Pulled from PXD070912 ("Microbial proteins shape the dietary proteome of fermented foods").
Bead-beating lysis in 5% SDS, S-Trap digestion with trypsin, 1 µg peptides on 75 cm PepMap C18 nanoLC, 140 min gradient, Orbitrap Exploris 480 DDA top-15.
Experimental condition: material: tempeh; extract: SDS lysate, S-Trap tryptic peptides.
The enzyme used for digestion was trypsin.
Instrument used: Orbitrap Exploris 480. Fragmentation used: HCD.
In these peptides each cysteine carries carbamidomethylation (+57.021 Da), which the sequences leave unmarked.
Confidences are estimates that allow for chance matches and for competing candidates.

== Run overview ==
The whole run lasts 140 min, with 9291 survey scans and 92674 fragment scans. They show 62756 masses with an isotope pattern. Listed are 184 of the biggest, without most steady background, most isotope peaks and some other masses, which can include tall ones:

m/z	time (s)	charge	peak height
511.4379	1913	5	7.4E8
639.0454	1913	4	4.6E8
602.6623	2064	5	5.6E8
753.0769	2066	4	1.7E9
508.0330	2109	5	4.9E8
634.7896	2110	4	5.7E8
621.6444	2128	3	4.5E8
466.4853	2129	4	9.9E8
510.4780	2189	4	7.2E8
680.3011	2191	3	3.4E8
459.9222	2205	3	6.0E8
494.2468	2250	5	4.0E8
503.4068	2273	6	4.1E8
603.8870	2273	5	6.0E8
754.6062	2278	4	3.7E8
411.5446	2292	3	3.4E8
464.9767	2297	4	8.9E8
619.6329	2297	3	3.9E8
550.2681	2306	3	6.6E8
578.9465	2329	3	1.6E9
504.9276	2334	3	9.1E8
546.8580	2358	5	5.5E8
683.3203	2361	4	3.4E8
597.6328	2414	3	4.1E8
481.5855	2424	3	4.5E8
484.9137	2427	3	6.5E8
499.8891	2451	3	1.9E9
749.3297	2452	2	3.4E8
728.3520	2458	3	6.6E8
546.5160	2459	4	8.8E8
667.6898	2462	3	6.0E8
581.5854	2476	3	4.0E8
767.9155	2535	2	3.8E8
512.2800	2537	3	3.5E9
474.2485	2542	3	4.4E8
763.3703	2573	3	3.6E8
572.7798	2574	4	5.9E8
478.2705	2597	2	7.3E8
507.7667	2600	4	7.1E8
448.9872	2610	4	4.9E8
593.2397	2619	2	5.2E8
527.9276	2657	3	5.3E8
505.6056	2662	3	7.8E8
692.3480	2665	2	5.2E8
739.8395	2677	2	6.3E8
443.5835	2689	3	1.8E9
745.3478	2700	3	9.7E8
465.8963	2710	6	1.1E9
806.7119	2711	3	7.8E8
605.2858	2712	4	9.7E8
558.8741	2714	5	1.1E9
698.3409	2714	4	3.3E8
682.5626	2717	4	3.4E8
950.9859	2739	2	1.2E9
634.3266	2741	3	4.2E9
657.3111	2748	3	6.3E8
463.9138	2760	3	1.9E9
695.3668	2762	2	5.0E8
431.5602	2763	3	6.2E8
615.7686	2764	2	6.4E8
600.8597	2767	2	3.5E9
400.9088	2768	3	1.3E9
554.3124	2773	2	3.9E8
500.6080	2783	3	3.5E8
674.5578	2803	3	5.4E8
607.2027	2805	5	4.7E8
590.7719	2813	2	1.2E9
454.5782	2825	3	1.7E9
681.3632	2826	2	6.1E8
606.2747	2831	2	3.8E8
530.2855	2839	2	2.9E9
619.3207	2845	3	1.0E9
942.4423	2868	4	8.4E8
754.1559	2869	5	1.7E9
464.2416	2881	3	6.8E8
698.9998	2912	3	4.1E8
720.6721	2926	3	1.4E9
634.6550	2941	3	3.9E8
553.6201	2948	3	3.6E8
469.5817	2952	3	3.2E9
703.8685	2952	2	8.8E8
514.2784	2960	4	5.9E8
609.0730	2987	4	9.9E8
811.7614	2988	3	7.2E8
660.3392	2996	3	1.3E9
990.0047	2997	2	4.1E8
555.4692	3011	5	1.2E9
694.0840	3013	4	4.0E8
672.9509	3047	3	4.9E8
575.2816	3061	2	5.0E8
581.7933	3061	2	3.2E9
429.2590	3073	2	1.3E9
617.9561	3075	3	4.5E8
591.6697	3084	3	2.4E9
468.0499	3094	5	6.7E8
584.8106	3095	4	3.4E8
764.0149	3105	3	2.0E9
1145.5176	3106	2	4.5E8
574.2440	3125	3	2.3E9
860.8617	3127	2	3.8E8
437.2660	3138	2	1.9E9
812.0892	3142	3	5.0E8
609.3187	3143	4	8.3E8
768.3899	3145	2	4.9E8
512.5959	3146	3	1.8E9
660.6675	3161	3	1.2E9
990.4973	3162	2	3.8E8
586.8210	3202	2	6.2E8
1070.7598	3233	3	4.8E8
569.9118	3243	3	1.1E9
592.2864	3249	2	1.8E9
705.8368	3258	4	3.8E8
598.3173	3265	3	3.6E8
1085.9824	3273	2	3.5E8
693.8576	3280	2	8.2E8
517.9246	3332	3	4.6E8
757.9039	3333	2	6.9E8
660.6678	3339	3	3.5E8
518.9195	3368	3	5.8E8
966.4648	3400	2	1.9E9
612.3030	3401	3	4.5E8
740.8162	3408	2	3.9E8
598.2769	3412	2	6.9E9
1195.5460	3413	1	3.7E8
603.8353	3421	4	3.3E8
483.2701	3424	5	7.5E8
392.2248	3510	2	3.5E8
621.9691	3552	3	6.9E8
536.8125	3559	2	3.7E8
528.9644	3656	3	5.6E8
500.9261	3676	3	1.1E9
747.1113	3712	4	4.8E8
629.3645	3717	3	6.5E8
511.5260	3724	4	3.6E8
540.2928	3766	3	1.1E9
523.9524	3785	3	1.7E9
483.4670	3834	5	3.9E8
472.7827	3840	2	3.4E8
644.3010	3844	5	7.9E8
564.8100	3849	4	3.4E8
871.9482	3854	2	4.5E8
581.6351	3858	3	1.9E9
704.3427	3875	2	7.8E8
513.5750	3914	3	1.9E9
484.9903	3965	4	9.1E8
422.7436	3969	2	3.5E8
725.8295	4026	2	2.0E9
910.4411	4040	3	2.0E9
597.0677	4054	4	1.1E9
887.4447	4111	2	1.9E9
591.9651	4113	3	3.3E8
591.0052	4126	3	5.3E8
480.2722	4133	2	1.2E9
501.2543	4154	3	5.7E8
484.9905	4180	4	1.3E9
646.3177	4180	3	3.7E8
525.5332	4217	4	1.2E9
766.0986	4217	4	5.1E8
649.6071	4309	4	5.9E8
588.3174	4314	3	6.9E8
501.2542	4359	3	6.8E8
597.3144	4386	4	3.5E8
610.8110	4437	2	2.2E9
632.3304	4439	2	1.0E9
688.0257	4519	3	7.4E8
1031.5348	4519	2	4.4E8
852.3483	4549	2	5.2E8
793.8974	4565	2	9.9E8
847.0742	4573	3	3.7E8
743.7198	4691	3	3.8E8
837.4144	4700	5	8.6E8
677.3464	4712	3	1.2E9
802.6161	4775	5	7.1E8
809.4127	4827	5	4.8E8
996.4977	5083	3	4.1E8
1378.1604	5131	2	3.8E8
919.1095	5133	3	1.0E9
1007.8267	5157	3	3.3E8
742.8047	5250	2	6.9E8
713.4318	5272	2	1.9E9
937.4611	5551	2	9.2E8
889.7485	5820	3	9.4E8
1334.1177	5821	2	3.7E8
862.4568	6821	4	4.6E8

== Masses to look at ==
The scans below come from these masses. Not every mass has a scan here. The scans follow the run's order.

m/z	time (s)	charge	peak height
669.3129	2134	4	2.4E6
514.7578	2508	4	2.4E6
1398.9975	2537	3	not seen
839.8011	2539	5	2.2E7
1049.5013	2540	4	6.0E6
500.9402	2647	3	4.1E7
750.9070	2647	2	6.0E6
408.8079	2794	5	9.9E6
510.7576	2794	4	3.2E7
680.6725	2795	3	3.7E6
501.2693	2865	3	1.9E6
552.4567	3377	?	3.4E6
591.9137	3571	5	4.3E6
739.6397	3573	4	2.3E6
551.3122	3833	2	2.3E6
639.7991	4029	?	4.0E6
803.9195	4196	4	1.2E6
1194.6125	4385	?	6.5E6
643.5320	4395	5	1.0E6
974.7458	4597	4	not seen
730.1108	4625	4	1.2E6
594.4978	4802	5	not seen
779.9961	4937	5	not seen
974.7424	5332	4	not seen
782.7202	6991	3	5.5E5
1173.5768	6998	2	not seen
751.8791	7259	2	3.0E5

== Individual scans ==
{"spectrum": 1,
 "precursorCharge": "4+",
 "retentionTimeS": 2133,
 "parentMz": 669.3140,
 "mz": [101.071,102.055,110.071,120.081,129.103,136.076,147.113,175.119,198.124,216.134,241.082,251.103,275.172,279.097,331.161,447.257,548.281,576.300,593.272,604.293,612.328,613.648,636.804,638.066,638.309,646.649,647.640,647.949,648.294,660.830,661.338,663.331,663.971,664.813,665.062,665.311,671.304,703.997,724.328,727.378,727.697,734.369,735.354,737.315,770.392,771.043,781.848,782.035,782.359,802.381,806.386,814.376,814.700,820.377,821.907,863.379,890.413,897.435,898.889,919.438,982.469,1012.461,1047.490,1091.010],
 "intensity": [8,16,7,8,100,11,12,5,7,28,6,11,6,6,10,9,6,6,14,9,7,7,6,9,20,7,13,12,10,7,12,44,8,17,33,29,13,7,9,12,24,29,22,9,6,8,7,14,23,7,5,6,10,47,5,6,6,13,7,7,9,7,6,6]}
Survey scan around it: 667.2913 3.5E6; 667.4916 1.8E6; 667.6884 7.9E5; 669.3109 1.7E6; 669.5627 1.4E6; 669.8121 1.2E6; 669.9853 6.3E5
Candidates:
1) SKDYAGDASHKSKEASDYASETAQK (confident)
Assignments:
101.071 → imm Q
102.055 → imm E
110.071 → imm H
129.103 → y1-H2O
136.076 → imm Y
147.113 → y1
198.124 → b2-H2O
216.134 → b2
251.103 → int. DY-CO
275.172 → y2
279.097 → int. DY
331.161 → b3
447.257 → y4
576.300 → y5
593.272 → b17+++
646.649 → y18+++
663.331 → y6
664.813 → precursor-H2O++++
665.062 → precursor-NH3++++
665.311 → precursor-NH3++++ iso1
671.304 → b19+++
703.997 → y20+++
734.369 → y7
737.315 → b7
782.035 → y22+++
820.377 → y23+++
821.907 → y15++
897.435 → y8
1012.461 → y9
1091.010 → y21++

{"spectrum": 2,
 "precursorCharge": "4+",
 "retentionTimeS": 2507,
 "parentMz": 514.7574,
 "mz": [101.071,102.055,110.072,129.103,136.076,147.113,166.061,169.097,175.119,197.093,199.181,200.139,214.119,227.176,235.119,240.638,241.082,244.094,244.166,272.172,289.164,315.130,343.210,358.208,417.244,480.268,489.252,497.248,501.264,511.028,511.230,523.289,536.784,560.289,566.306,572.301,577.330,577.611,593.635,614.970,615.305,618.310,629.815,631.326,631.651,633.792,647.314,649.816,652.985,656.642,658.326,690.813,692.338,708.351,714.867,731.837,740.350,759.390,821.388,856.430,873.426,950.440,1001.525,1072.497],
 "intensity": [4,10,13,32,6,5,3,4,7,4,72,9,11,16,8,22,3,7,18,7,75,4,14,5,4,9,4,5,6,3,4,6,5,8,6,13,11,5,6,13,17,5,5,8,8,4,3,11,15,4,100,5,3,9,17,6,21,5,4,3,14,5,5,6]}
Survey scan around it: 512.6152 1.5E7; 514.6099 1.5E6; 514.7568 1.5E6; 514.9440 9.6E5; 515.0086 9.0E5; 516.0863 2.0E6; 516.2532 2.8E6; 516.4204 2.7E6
Candidates:
1) VNLERPM[+15.9949]HLEEDPHAPR (confident)
Assignments:
102.055 → imm E
110.072 → imm H
175.119 → y1
197.093 → b2-NH3
214.119 → b2
240.638 → y4++
272.172 → y2
289.164 → y5++
343.210 → y3
480.268 → y4
497.248 → b8++
560.289 → y5-NH3
614.970 → y15+++
615.305 → y15+++ iso1
618.310 → b10++
652.985 → y16+++
731.837 → b12-NH3++
740.350 → b12++
821.388 → y7
856.430 → b7
950.440 → y8

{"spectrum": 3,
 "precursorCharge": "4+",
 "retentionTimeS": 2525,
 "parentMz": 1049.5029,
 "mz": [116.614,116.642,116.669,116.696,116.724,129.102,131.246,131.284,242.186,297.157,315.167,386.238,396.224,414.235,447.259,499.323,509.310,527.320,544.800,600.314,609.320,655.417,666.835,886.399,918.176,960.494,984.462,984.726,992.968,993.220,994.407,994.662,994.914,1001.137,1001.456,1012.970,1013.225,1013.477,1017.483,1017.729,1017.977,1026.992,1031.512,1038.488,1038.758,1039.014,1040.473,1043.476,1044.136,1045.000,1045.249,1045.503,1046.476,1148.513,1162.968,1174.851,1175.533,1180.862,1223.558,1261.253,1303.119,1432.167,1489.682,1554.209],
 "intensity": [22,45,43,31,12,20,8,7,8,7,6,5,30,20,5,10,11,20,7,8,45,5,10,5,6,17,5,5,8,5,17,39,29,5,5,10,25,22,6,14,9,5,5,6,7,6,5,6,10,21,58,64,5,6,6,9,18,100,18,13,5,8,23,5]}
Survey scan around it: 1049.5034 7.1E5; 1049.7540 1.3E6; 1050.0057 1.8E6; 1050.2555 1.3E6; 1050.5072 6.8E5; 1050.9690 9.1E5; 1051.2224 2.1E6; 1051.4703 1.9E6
Candidates:
1) GGLSVIKPPTDEQQQRPQEEEEEEEDEKPQCKGKDK (fairly confident)
Assignments:
129.102 → y1-H2O
242.186 → int. IK
297.157 → b4-H2O
315.167 → b4
386.238 → a5
396.224 → b5-H2O
414.235 → b5
447.259 → y4
499.323 → a6
509.310 → b6-H2O
527.320 → b6
544.800 → y9++
600.314 → y10-H2O++
609.320 → y10++
655.417 → b7
666.835 → y11++
960.494 → y8
1044.136 → y25+++
1045.000 → precursor-H2O++++
1045.249 → precursor-NH3++++
1045.503 → precursor-NH3++++ iso1
1148.513 → y28+++
1180.862 → y29+++
1223.558 → y30+++
1261.253 → y31+++
1303.119 → b23++
1432.167 → b25++
1489.682 → b26++
1554.209 → b27++

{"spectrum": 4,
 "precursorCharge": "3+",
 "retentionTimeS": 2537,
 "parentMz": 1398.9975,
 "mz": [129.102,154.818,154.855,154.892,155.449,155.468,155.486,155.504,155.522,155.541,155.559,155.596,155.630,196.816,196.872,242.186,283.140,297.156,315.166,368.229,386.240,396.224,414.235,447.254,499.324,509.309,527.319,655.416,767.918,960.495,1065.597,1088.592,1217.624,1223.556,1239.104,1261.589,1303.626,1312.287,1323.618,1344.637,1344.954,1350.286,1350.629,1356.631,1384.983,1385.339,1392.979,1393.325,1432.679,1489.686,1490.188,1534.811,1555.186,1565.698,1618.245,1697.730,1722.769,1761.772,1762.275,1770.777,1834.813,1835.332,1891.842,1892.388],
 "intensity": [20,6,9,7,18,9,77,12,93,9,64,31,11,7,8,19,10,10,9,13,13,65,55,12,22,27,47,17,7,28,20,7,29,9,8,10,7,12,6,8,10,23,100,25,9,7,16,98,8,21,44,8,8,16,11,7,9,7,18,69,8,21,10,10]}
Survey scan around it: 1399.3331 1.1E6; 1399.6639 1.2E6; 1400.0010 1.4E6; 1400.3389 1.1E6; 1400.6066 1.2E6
Same neutral mass as scan 3, in a different charge state and at about the same time. Recurring here: scan 3's b4, b5, b6, b7, b26++, y4 and y8.
Candidates:
1) GGLSVIKPPTDEQQQRPQEEEEEEEDEKPQCKGKDK (fairly confident)
Assignments:
129.102 → y1-H2O
242.186 → int. IK
297.156 → b4-H2O
315.166 → b4
368.229 → b8-NH3++
386.240 → a5
396.224 → b5-H2O
414.235 → b5
447.254 → y4
499.324 → a6
509.309 → b6-H2O
527.319 → b6
655.416 → b7
960.495 → y8
1065.597 → b11
1088.592 → y9
1217.624 → y10
1392.979 → precursor-H2O+++
1393.325 → precursor-NH3+++
1489.686 → b26++
1490.188 → b26++ iso1
1565.698 → y25++
1618.245 → b28++
1761.772 → y29-H2O++
1762.275 → y29-NH3++
1770.777 → y29++
1834.813 → y30++

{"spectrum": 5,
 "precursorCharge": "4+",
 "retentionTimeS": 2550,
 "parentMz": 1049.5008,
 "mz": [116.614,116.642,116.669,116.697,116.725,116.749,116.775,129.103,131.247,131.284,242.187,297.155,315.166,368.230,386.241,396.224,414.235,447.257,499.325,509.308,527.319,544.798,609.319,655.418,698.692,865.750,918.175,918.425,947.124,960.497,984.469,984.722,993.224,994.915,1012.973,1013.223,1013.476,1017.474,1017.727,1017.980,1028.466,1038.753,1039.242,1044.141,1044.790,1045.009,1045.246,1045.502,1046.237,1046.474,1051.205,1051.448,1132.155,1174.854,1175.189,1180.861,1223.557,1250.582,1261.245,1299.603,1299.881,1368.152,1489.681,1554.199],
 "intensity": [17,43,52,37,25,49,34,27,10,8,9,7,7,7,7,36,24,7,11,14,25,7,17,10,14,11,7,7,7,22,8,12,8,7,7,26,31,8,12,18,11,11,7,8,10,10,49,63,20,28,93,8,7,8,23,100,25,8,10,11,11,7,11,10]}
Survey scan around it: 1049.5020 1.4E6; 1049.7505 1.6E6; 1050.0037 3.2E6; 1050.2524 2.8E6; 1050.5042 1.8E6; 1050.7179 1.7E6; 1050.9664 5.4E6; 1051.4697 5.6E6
Same neutral mass as scan 4, at another charge and at about the same time. Recurring here: scan 4's b4, b5, b6, b7, b26++, y4 and y8.
Candidates:
1) GGLSVIKPPTDEQQQRPQEEEEEEEDEKPQCKGKDK (fairly confident)
Assignments:
129.103 → y1-H2O
297.155 → b4-H2O
315.166 → b4
386.241 → a5
396.224 → b5-H2O
414.235 → b5
447.257 → y4
499.325 → a6
509.308 → b6-H2O
527.319 → b6
544.798 → y9++
609.319 → y10++
655.418 → b7
960.497 → y8
1044.141 → y25+++
1045.246 → precursor-NH3++++
1045.502 → precursor-NH3++++ iso1
1180.861 → y29+++
1223.557 → y30+++
1261.245 → y31+++
1489.681 → b26++
1554.199 → b27++

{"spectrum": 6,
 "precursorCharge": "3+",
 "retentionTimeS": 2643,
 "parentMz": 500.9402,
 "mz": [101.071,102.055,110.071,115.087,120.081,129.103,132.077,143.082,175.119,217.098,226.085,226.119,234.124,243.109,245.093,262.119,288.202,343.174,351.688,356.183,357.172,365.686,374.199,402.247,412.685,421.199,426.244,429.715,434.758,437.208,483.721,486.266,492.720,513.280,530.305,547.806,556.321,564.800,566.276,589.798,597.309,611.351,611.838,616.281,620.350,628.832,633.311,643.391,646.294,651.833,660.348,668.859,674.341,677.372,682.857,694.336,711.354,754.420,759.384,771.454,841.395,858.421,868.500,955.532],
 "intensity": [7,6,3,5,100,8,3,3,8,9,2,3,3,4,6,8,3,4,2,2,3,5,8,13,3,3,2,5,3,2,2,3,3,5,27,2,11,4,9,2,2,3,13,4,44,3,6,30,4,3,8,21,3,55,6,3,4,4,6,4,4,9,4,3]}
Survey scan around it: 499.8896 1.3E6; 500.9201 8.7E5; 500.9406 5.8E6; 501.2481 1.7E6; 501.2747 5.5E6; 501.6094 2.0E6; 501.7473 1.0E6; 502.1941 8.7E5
Candidates:
1) FNQRSPQLQNLR (confident)
Assignments:
101.071 → imm Q
120.081 → imm F
175.119 → y1
226.119 → int. PQ
234.124 → a2
243.109 → int. NQ
245.093 → b2-NH3
262.119 → b2
288.202 → y2
357.172 → b6-NH3++
365.686 → b6++
402.247 → y3
421.199 → b7-NH3++
426.244 → y7-NH3++
429.715 → b7++
434.758 → y7++
513.280 → y4-NH3
530.305 → y4
547.806 → y9-NH3++
556.321 → y9++
611.351 → y10-H2O++
611.838 → y10-NH3++
616.281 → b5-NH3
620.350 → y10++
633.311 → b5
643.391 → y5
668.859 → y11-NH3++
677.372 → y11++
754.420 → y6-NH3
771.454 → y6
841.395 → b7-NH3
858.421 → b7
868.500 → y7
955.532 → y8

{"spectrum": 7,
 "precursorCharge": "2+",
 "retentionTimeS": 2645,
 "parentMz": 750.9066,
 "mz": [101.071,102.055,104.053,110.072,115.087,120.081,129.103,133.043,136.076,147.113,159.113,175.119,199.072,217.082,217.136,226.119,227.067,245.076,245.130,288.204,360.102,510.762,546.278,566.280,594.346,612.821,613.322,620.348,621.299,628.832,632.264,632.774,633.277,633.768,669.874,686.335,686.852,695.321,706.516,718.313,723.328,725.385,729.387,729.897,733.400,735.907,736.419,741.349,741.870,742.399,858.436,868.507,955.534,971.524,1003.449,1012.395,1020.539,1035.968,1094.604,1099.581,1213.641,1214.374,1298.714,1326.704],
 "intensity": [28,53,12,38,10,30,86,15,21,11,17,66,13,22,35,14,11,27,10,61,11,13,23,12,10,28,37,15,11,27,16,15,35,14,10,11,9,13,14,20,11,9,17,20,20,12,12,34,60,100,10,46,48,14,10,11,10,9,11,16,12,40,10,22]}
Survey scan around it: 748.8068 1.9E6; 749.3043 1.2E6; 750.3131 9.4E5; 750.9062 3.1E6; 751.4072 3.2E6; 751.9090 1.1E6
The same neutral mass as scan 6, at another charge and at about the same time. Recurring here: that scan's b7, y1, y2, y7, y8 and y10++.
Candidates:
1) FNQRSPQLQNLR (confident)
Assignments:
101.071 → imm Q
120.081 → imm F
175.119 → y1
288.204 → y2
546.278 → b4
620.348 → y10++
742.399 → precursor-NH3++
858.436 → b7
868.507 → y7
955.534 → y8
971.524 → b8
1094.604 → y9-NH3
1099.581 → b9
1326.704 → b11

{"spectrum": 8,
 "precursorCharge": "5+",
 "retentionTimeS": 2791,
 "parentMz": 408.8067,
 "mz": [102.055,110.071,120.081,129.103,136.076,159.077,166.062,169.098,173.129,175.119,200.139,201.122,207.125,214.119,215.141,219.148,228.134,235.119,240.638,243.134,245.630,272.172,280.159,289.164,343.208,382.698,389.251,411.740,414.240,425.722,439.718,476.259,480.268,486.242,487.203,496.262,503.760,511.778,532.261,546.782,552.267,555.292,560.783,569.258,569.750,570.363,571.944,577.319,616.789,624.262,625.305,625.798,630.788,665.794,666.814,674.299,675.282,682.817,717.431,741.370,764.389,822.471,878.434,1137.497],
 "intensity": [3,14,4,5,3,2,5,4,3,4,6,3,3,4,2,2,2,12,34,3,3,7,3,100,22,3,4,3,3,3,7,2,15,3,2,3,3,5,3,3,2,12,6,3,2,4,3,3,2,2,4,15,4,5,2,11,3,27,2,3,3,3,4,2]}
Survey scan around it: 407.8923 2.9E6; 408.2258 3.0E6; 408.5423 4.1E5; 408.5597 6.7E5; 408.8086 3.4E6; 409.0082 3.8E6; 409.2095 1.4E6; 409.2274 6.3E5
Compared with scan 2, this peptide measures about 16.00 Da lighter. The peaks in common include that scan's b2, y1, y2, y3, y4, y4++ and y5++.
Candidates:
1) VNLERPMHLEEDPHAPR (confident)
Assignments:
102.055 → imm E
110.071 → imm H
169.098 → int. AP
175.119 → y1
200.139 → int. NL-CO
207.125 → int. PH-CO
214.119 → b2
215.141 → int. LE-CO
228.134 → int. NL
235.119 → int. PH
240.638 → y4++
243.134 → int. LE
272.172 → y2
289.164 → y5++
343.208 → y3
480.268 → y4
487.203 → int. LEED
532.261 → y9++
571.944 → y14+++
577.319 → y5

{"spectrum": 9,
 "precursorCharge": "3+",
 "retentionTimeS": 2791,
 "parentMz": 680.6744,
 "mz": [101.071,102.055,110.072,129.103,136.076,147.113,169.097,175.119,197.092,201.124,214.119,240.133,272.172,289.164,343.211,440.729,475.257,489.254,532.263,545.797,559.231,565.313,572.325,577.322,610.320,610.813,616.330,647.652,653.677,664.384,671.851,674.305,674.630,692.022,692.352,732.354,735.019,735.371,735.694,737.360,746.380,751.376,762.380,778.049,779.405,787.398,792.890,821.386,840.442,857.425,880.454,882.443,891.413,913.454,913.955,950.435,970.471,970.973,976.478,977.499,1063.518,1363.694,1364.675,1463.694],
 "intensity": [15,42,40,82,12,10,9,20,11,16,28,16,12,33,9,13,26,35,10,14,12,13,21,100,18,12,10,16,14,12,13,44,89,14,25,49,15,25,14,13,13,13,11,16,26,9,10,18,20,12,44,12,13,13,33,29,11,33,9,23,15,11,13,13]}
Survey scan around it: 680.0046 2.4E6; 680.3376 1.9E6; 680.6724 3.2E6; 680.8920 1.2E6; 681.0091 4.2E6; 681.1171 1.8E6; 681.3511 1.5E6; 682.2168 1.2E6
Same neutral mass as scan 8, at another charge and at about the same time. The peaks in common include scan 8's b2, y1, y2, y3, y5, y5++ and y9++.
Candidates:
1) VNLERPMHLEEDPHAPR (confident)
Assignments:
102.055 → imm E
110.072 → imm H
169.097 → int. AP
175.119 → y1
197.092 → b2-NH3
214.119 → b2
272.172 → y2
289.164 → y5++
343.211 → y3
489.254 → b8++
532.263 → y9++
545.797 → b9++
577.322 → y5
610.320 → b10++
647.652 → y16+++
692.352 → y6
732.354 → b12++
792.890 → y13++
821.386 → y7
840.442 → b7
913.955 → y15++
950.435 → y8
970.973 → y16++
977.499 → b8
1063.518 → y9
1463.694 → b12
Likely co-fragmented peptide: VNDM[+15.9949]AKPEASVTDVDFKR (3+, m/z 680.00): y4 565.313, y5 664.384, y6 779.405, y7 880.454, y12 1363.694

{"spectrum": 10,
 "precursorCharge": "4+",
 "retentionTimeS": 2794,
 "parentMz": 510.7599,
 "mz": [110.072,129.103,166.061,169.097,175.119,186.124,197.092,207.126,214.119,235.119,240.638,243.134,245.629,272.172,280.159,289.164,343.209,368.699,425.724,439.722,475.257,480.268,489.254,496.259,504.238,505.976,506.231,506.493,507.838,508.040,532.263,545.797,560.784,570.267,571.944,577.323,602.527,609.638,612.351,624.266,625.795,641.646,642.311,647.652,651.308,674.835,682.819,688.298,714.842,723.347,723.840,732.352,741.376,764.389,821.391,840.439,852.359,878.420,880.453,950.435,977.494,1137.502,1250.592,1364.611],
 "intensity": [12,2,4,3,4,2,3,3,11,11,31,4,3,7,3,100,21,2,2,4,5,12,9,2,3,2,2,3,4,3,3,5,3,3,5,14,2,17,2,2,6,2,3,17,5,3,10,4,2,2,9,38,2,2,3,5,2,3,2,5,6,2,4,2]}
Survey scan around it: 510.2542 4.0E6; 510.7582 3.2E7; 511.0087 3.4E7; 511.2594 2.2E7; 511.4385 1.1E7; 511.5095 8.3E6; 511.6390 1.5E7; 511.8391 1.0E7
The same neutral mass as scan 9, at another charge and at about the same time. The peaks in common include that scan's y2, y3, y5, y5++, y7, y8, y9++ and y16+++.
Candidates:
1) VNLERPMHLEEDPHAPR (confident)
Assignments:
110.072 → imm H
169.097 → int. AP
175.119 → y1
186.124 → a2
197.092 → b2-NH3
207.126 → int. PH-CO
214.119 → b2
235.119 → int. PH
240.638 → y4++
243.134 → int. LE
272.172 → y2
289.164 → y5++
343.209 → y3
480.268 → y4
489.254 → b8++
532.263 → y9++
545.797 → b9++
571.944 → y14+++
577.323 → y5
609.638 → y15+++
612.351 → b5
647.652 → y16+++
674.835 → b11++
714.842 → y12++
723.347 → b12-H2O++
723.840 → b12-NH3++
732.352 → b12++
821.391 → y7
840.439 → b7
950.435 → y8
977.494 → b8

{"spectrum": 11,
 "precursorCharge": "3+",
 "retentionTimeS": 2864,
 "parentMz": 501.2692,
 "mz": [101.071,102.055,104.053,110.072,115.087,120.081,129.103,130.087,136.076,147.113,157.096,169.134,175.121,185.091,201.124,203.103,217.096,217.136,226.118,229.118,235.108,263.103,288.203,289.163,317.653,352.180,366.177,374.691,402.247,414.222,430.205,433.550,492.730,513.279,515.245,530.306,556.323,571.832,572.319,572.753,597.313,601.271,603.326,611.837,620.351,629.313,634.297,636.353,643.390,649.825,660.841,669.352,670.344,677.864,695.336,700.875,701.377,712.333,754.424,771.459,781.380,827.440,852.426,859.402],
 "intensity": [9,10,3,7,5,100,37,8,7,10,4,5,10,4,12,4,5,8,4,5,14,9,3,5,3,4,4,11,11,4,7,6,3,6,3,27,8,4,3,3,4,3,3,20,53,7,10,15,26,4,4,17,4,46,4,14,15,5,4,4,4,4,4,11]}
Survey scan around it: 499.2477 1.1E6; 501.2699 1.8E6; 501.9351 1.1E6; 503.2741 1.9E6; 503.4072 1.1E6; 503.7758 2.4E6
Compared with scan 6, the neutral mass is about 0.99 Da heavier. The peaks in common include scan 6's y1, y2, y3, y4, y5, y6, y9++ and y10++. Shifted by that mass, divided by the ion's charge: that scan's b2 to 263.103, b5 to 634.297, b6++ to 366.177, b7 to 859.402, b7++ to 430.205.
Candidates:
1) FN[+0.9840]QRSPQLQNLR (confident)
Assignments:
101.071 → imm Q
120.081 → imm F
157.096 → int. SP-CO
175.121 → y1
185.091 → int. SP
226.118 → int. PQ
235.108 → a2
263.103 → b2
288.203 → y2
317.653 → b5++
366.177 → b6++
402.247 → y3
430.205 → b7++
513.279 → y4-NH3
530.306 → y4
556.323 → y9++
611.837 → y10-NH3++
620.351 → y10++
634.297 → b5
643.390 → y5
669.352 → y11-NH3++
677.864 → y11++
754.424 → y6-NH3
771.459 → y6
859.402 → b7

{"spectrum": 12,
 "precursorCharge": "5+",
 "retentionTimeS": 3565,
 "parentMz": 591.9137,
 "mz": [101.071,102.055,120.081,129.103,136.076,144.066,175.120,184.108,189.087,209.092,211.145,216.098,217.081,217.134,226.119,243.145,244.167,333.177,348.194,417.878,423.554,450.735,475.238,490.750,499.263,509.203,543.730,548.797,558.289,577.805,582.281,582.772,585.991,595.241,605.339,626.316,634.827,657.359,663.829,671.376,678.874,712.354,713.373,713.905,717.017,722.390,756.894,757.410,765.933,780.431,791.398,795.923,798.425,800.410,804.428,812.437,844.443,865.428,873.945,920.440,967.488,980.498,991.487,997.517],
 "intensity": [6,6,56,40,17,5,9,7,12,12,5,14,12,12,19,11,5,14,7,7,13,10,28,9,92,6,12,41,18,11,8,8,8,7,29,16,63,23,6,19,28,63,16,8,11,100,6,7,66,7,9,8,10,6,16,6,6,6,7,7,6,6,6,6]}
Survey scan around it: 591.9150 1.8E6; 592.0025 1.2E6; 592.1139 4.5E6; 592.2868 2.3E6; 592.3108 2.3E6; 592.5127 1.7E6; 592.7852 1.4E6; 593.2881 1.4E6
Candidates:
1) SQQARQVKNNNPFSFLVPPQESQRR (confident)
Assignments:
101.071 → imm Q
102.055 → imm E
120.081 → imm F
175.120 → y1
189.087 → int. ES-CO
216.098 → b2
217.081 → int. ES
226.119 → int. PQ
243.145 → int. KN
333.177 → y8+++
348.194 → int. SFL
423.554 → b11+++
450.735 → y7++
490.750 → y8-NH3++
499.263 → y8++
548.797 → y9++
577.805 → b10++
605.339 → y10++
626.316 → b11-NH3++
634.827 → b11++
678.874 → y11++
722.390 → y12++
756.894 → b13++
791.398 → b14-H2O++
795.923 → y13++
798.425 → b7
800.410 → b14++
844.443 → y14++
865.428 → b15-NH3++
873.945 → b15++
980.498 → y8-NH3
997.517 → y8

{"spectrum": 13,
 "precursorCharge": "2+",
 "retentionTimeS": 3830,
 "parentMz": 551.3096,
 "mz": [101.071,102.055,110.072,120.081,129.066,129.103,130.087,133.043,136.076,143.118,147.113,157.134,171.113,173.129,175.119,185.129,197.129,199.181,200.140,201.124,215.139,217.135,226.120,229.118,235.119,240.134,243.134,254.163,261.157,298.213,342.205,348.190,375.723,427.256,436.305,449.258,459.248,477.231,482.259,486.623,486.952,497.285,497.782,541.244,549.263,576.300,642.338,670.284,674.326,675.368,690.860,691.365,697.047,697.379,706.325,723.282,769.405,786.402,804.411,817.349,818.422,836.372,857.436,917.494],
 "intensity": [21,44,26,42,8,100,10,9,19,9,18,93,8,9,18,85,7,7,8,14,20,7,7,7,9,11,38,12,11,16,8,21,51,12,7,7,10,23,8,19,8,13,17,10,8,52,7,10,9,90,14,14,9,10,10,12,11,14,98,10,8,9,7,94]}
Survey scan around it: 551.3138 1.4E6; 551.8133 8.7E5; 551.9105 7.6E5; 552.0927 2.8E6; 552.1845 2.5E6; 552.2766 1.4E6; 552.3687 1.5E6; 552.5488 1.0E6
Candidates:
1) ALLEVVESGGK (confident)
Assignments:
102.055 → imm E
129.103 → y1-H2O
130.087 → y1-NH3
147.113 → y1
157.134 → a2
185.129 → b2
201.124 → int. EV-CO
215.139 → int. LE-CO
229.118 → int. EV
243.134 → int. LE
261.157 → y3
298.213 → b3
342.205 → int. LEV
348.190 → y4
427.256 → b4
459.248 → y9++
477.231 → y5
576.300 → y6
675.368 → y7
786.402 → y8-H2O
804.411 → y8
917.494 → y9

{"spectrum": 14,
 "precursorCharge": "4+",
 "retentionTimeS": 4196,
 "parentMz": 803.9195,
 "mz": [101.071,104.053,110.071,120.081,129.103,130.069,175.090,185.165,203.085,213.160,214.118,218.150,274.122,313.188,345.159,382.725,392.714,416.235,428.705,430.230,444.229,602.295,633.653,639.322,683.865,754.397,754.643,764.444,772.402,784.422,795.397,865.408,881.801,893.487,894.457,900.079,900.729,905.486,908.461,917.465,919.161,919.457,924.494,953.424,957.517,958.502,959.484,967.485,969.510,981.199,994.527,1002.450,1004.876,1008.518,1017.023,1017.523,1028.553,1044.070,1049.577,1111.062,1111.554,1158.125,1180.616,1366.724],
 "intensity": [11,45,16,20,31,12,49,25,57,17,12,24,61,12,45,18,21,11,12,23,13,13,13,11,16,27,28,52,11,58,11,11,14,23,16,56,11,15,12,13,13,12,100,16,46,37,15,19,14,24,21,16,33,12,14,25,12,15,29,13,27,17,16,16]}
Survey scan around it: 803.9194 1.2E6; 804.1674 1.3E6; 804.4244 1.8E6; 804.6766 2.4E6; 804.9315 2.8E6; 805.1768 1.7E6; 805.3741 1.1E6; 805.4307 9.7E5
Candidates:
1) GAAPGHANTLGRPGVNFGGTTVMGVEPLHELR (tentative)
Assignments:
101.071 → a2
104.053 → imm M
110.071 → imm H
120.081 → imm F
382.725 → y6++
764.444 → y6
893.487 → y7
967.485 → b21++
969.510 → y18-H2O++
1008.518 → b22-NH3++
1017.023 → b22++
1017.523 → b22++ iso1
1049.577 → y9
1111.062 → b24++
1180.616 → y10

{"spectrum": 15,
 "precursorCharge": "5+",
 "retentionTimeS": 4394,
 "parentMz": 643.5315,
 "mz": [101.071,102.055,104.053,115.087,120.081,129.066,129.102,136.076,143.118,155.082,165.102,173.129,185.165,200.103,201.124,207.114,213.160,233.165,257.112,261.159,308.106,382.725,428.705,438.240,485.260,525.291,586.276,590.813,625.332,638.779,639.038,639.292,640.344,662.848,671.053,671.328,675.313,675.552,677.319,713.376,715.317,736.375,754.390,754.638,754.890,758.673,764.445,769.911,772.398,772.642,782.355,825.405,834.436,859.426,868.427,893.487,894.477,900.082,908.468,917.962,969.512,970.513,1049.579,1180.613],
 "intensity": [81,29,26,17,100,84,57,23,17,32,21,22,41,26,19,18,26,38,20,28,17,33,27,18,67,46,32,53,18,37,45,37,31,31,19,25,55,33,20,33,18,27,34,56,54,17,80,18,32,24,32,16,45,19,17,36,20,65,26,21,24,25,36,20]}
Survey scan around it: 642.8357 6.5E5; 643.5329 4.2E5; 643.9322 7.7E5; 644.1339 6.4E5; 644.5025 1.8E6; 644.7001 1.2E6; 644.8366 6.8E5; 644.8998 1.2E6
Candidates:
1) GAAPGHANTLGRPGVN[+0.9840]FGGTTVMGVEPLHELR (tentative)
2) GAAPGHAN[+0.9840]TLGRPGVNFGGTTVMGVEPLHELR (doubtful)
The doubt is over which residue is modified.
Assignments for the leading candidate:
101.071 → a2
102.055 → imm E
104.053 → imm M
120.081 → imm F
129.066 → b2
200.103 → b3
382.725 → y6++
438.240 → y7-H2O++
525.291 → y9++
590.813 → y10++
640.344 → y11++
736.375 → b16++
764.445 → y6
769.911 → y14++
893.487 → y7
908.468 → y26+++
1049.579 → y9
1180.613 → y10

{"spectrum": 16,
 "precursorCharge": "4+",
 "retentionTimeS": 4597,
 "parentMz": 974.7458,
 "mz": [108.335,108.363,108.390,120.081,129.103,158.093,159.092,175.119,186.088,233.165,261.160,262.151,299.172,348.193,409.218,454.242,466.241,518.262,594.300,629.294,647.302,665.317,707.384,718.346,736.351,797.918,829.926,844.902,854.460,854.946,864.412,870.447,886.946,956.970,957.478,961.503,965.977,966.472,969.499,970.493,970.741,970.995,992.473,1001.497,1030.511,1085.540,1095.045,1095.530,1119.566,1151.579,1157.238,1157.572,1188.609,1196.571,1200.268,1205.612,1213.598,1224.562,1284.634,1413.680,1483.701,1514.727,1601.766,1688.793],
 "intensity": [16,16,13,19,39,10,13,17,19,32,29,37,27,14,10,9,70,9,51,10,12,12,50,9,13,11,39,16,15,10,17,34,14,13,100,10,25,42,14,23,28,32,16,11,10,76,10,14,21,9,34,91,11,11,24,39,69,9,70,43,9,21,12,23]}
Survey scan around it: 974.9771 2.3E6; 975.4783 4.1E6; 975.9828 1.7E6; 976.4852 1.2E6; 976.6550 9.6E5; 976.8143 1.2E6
Candidates:
1) NALKPDNRIESEGGLIETWNPNNKPFQCAGVALSR (fairly confident)
Assignments:
120.081 → imm F
158.093 → a2
159.092 → imm W
175.119 → y1
186.088 → b2
262.151 → y2
299.172 → b3
454.242 → int. PNNK
594.300 → y11-H2O++
797.918 → b15++
829.926 → y15++
854.460 → b16++
886.946 → y16++
961.503 → y9
969.499 → b18++
970.493 → precursor-NH3++++
970.741 → precursor-NH3++++ iso1
970.995 → y17-H2O++
1030.511 → y18++
1095.045 → y19++
1119.566 → b20++
1151.579 → y20++
1157.238 → y31+++
1157.572 → y31+++ iso1
1205.612 → y11

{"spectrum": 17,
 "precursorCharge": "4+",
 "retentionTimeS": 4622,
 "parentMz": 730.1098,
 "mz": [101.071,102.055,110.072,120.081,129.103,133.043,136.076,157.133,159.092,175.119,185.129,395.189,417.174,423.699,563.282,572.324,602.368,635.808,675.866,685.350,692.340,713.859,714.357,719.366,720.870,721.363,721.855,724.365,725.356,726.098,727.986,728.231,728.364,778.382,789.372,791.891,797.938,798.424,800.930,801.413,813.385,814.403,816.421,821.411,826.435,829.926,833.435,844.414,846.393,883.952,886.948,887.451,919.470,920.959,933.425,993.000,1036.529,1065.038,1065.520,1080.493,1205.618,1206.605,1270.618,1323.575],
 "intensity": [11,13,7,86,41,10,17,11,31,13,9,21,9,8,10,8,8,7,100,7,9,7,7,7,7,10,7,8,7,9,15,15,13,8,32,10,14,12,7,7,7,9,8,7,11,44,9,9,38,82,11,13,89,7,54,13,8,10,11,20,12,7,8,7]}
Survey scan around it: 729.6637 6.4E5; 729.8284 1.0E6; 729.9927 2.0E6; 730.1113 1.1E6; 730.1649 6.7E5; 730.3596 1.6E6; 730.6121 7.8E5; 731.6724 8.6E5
Candidates:
1) ALAAASRPRPSASNPFGDAFSGPEMWAR (fairly confident)
Assignments:
102.055 → imm E
120.081 → imm F
157.133 → a2
159.092 → imm W
175.119 → y1
185.129 → b2
395.189 → y6++
417.174 → int. PFGD
423.699 → y7++
563.282 → y4
675.866 → b14++
789.372 → y6
826.435 → b17++
846.393 → y7
883.952 → b18++
919.470 → b19++
933.425 → y8
993.000 → b20++
1036.529 → b21++
1065.038 → b22++
1080.493 → y9
1323.575 → y12

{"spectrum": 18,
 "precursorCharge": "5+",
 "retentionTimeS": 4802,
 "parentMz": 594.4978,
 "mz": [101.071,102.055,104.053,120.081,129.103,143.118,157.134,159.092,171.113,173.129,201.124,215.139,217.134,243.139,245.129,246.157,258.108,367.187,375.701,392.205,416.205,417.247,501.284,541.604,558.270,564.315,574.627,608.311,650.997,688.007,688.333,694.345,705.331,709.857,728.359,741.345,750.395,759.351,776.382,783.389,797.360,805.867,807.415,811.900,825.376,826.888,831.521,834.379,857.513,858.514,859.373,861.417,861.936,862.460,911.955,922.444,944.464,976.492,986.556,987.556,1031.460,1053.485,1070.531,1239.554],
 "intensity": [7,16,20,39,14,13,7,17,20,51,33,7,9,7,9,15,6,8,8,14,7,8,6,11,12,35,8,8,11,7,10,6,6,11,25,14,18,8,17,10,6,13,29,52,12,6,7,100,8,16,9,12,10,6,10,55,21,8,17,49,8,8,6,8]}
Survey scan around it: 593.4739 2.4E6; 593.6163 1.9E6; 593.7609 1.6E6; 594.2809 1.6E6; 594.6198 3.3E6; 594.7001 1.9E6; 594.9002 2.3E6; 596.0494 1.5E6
Candidates:
1) AVCNLFALEGATVGFTYVKGHEDKDAR (fairly confident)
Assignments:
102.055 → imm E
120.081 → imm F
143.118 → a2
171.113 → b2
246.157 → y2
258.108 → int. EGA
541.604 → y14+++
558.270 → b5
574.627 → y15+++
608.311 → y16+++
650.997 → y18+++
705.331 → b6
709.857 → y12++
759.351 → b7-NH3
776.382 → b7
783.389 → y13++
811.900 → y14++
911.955 → y16++

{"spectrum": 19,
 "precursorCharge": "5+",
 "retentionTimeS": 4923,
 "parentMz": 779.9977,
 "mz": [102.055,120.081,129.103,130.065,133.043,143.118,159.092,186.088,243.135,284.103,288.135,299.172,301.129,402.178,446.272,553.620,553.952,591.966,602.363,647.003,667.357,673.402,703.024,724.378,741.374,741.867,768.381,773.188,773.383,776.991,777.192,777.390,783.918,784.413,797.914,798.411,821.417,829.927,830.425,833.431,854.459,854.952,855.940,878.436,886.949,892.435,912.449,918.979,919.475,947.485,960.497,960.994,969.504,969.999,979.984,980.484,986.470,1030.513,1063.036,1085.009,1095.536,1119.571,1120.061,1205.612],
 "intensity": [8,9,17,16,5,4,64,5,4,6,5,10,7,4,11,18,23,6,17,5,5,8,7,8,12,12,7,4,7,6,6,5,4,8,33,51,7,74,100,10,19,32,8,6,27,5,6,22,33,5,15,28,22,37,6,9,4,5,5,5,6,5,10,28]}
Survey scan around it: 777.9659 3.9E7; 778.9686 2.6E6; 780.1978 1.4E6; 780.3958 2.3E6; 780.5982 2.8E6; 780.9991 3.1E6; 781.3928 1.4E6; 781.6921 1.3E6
The same neutral mass as scan 16, at another charge, but 5 min later. Recurring here: scan 16's b15++, b16++, b18++, b20++, y11, y15++, y16++ and y18++.
Candidates:
1) NALKPDNRIESEGGLIETWNPNNKPFQCAGVALSR (fairly confident)
Assignments:
102.055 → imm E
120.081 → imm F
133.043 → imm C(cam)
159.092 → imm W
186.088 → b2
243.135 → int. IE
288.135 → int. TW
299.172 → b3
301.129 → int. WN
402.178 → int. TWN
446.272 → y4
553.620 → y15+++
553.952 → y15+++ iso1
602.363 → y6
667.357 → y12++
673.402 → y7
724.378 → y13++
741.374 → b14++
797.914 → b15++
798.411 → b15++ iso1
821.417 → y15-NH3++
829.927 → y15++
830.425 → y15++ iso1
833.431 → y8
854.459 → b16++
878.436 → y16-NH3++
886.949 → y16++
918.979 → b17++
919.475 → b17++ iso1
960.497 → b18-H2O++
960.994 → b18-NH3++
969.504 → b18++
969.999 → b18++ iso1
979.984 → y17++
980.484 → y17++ iso1
1030.513 → y18++
1119.571 → b20++
1205.612 → y11

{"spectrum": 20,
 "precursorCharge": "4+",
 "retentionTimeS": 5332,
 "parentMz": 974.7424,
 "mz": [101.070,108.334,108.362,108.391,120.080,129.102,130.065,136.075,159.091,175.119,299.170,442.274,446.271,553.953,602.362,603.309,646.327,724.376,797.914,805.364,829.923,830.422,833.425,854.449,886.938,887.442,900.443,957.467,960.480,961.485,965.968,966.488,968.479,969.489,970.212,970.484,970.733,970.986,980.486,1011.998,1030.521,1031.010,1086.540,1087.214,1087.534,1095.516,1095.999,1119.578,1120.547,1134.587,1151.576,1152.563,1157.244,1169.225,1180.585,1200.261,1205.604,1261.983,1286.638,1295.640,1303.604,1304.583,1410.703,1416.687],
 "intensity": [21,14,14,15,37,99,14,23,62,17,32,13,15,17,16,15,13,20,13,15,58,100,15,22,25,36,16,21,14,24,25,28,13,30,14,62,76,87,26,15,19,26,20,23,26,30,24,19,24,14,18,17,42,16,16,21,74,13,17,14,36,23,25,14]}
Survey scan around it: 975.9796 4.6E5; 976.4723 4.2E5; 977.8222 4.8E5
Same neutral mass as scan 19, in a different charge state, but 7 min later. Shared peaks include that scan's y4, y6, y8, y11, y13++, y15++, y16++ and y18++.
Candidates:
1) NALKPDNRIESEGGLIETWNPNNKPFQCAGVALSR (fairly confident)
Assignments:
101.070 → imm Q
120.080 → imm F
159.091 → imm W
175.119 → y1
299.170 → b3
446.271 → y4
602.362 → y6
603.309 → y11++
724.376 → y13++
797.914 → b15++
829.923 → y15++
830.422 → y15++ iso1
833.425 → y8
854.449 → b16++
886.938 → y16++
887.442 → y16++ iso1
960.480 → b18-H2O++
961.485 → y9
969.489 → b18++
970.484 → precursor-NH3++++
970.733 → precursor-NH3++++ iso1
970.986 → y17-H2O++
1030.521 → y18++
1086.540 → y29+++
1119.578 → b20++
1134.587 → b10-NH3
1151.576 → y20++
1157.244 → y31+++
1205.604 → y11

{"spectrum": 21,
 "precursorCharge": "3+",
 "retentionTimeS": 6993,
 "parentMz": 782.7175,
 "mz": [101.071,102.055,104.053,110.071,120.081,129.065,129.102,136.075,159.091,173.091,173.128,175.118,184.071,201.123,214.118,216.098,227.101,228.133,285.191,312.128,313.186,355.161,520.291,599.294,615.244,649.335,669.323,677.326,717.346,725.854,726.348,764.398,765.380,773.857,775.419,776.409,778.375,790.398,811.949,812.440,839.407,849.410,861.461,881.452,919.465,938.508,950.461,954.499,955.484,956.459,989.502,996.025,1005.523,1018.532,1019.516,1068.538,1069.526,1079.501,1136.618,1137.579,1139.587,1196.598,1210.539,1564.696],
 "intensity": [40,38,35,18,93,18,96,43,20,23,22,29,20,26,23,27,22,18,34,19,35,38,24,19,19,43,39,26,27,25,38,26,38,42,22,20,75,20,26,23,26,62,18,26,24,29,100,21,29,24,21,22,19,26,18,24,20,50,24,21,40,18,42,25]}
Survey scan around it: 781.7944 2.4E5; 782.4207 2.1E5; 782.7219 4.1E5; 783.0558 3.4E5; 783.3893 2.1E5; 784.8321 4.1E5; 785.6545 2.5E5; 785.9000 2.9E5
Candidates:
1) GVGVIGWLPEQMETAEETLMR (confident)
Assignments:
101.071 → imm Q
102.055 → imm E
104.053 → imm M
129.102 → a2
159.091 → imm W
175.118 → y1
214.118 → b3
285.191 → a4
313.186 → b4
355.161 → int. PEQ
520.291 → y4
615.244 → int. PEQME
649.335 → y5
778.375 → y6
849.410 → y7
950.461 → y8
1079.501 → y9
1136.618 → b11
1210.539 → y10
1564.696 → y13

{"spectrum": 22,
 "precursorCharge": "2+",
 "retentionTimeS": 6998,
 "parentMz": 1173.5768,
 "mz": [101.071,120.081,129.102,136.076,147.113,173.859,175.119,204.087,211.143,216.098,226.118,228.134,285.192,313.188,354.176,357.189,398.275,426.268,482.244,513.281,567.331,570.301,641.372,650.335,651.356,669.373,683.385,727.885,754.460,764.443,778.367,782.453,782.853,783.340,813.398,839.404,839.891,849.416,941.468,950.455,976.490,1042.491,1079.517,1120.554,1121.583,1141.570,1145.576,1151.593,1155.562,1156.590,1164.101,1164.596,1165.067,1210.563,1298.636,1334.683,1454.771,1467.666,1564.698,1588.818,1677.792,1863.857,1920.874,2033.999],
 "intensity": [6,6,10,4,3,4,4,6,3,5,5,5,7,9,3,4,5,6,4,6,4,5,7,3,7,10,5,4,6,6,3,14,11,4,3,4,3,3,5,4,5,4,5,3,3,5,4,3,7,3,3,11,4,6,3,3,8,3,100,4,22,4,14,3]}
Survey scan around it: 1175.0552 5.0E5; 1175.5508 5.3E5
Same neutral mass as scan 21, in a different charge state and at about the same time. Shared peaks include that scan's b4, y1, y6, y7, y8, y9, y10 and y13.
Candidates:
1) GVGVIGWLPEQMETAEETLMR (confident)
Assignments:
101.071 → imm Q
129.102 → a2
175.119 → y1
211.143 → int. LP
285.192 → a4
313.188 → b4
398.275 → a5
426.268 → b5
651.356 → b7-H2O
669.373 → b7
754.460 → a8
764.443 → b8-H2O
778.367 → y6
782.453 → b8
782.853 → y13++
839.404 → y14++
849.416 → y7
950.455 → y8
1079.517 → y9
1165.067 → precursor-NH3++
1210.563 → y10
1467.666 → y12
1564.698 → y13
1677.792 → y14
1863.857 → y15
1920.874 → y16
2033.999 → y17

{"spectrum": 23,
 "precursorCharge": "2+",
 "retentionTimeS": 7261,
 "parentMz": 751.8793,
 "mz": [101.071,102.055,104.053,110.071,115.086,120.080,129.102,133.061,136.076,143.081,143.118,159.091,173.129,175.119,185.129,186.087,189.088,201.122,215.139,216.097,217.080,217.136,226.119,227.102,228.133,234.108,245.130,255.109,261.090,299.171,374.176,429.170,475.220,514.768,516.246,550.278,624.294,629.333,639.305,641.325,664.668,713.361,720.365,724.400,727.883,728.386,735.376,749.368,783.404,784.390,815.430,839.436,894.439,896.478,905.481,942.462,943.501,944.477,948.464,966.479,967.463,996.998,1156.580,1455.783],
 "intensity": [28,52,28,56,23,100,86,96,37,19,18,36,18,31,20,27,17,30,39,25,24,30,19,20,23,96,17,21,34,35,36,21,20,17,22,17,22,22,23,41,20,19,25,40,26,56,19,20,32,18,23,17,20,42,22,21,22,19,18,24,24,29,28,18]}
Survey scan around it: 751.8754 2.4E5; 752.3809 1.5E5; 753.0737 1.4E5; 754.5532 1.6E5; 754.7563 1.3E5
Candidates:
1) AANGDIVAAIMELTN (confident)
Assignments:
102.055 → imm E
104.053 → imm M
115.086 → a2
133.061 → y1
143.081 → b2
216.097 → y2-H2O
217.080 → y2-NH3
234.108 → y2
374.176 → int. IME
429.170 → b5
475.220 → int. MELT
624.294 → b7-NH3
641.325 → b7
720.365 → y6
783.404 → b9
896.478 → b10
943.501 → y9-H2O
944.477 → y9-NH3
1156.580 → b12

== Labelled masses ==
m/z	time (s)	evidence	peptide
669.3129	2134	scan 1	SKDYAGDASHKSKEASDYASETAQK
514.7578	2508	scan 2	VNLERPM[+15.9949]HLEEDPHAPR
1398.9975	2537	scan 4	GGLSVIKPPTDEQQQRPQEEEEEEEDEKPQCKGKDK
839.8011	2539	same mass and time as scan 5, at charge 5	GGLSVIKPPTDEQQQRPQEEEEEEEDEKPQCKGKDK
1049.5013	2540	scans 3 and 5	GGLSVIKPPTDEQQQRPQEEEEEEEDEKPQCKGKDK
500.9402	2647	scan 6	FNQRSPQLQNLR
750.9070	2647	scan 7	FNQRSPQLQNLR
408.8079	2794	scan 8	VNLERPMHLEEDPHAPR
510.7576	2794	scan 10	VNLERPMHLEEDPHAPR
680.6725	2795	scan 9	VNLERPMHLEEDPHAPR
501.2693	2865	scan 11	FN[+0.9840]QRSPQLQNLR
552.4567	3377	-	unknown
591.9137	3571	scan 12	SQQARQVKNNNPFSFLVPPQESQRR
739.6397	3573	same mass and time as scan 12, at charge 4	SQQARQVKNNNPFSFLVPPQESQRR
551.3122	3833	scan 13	ALLEVVESGGK
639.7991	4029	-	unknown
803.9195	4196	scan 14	GAAPGHANTLGRPGVNFGGTTVMGVEPLHELR (uncertain)
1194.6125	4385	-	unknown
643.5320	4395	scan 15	GAAPGHANTLGRPGVN[+0.9840]FGGTTVMGVEPLHELR (only a guess)
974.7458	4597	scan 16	NALKPDNRIESEGGLIETWNPNNKPFQCAGVALSR
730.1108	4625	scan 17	ALAAASRPRPSASNPFGDAFSGPEMWAR
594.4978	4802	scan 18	AVCNLFALEGATVGFTYVKGHEDKDAR
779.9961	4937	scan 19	NALKPDNRIESEGGLIETWNPNNKPFQCAGVALSR
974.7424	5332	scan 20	NALKPDNRIESEGGLIETWNPNNKPFQCAGVALSR
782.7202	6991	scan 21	GVGVIGWLPEQMETAEETLMR
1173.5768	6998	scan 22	GVGVIGWLPEQMETAEETLMR
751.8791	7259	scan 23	AANGDIVAAIMELTN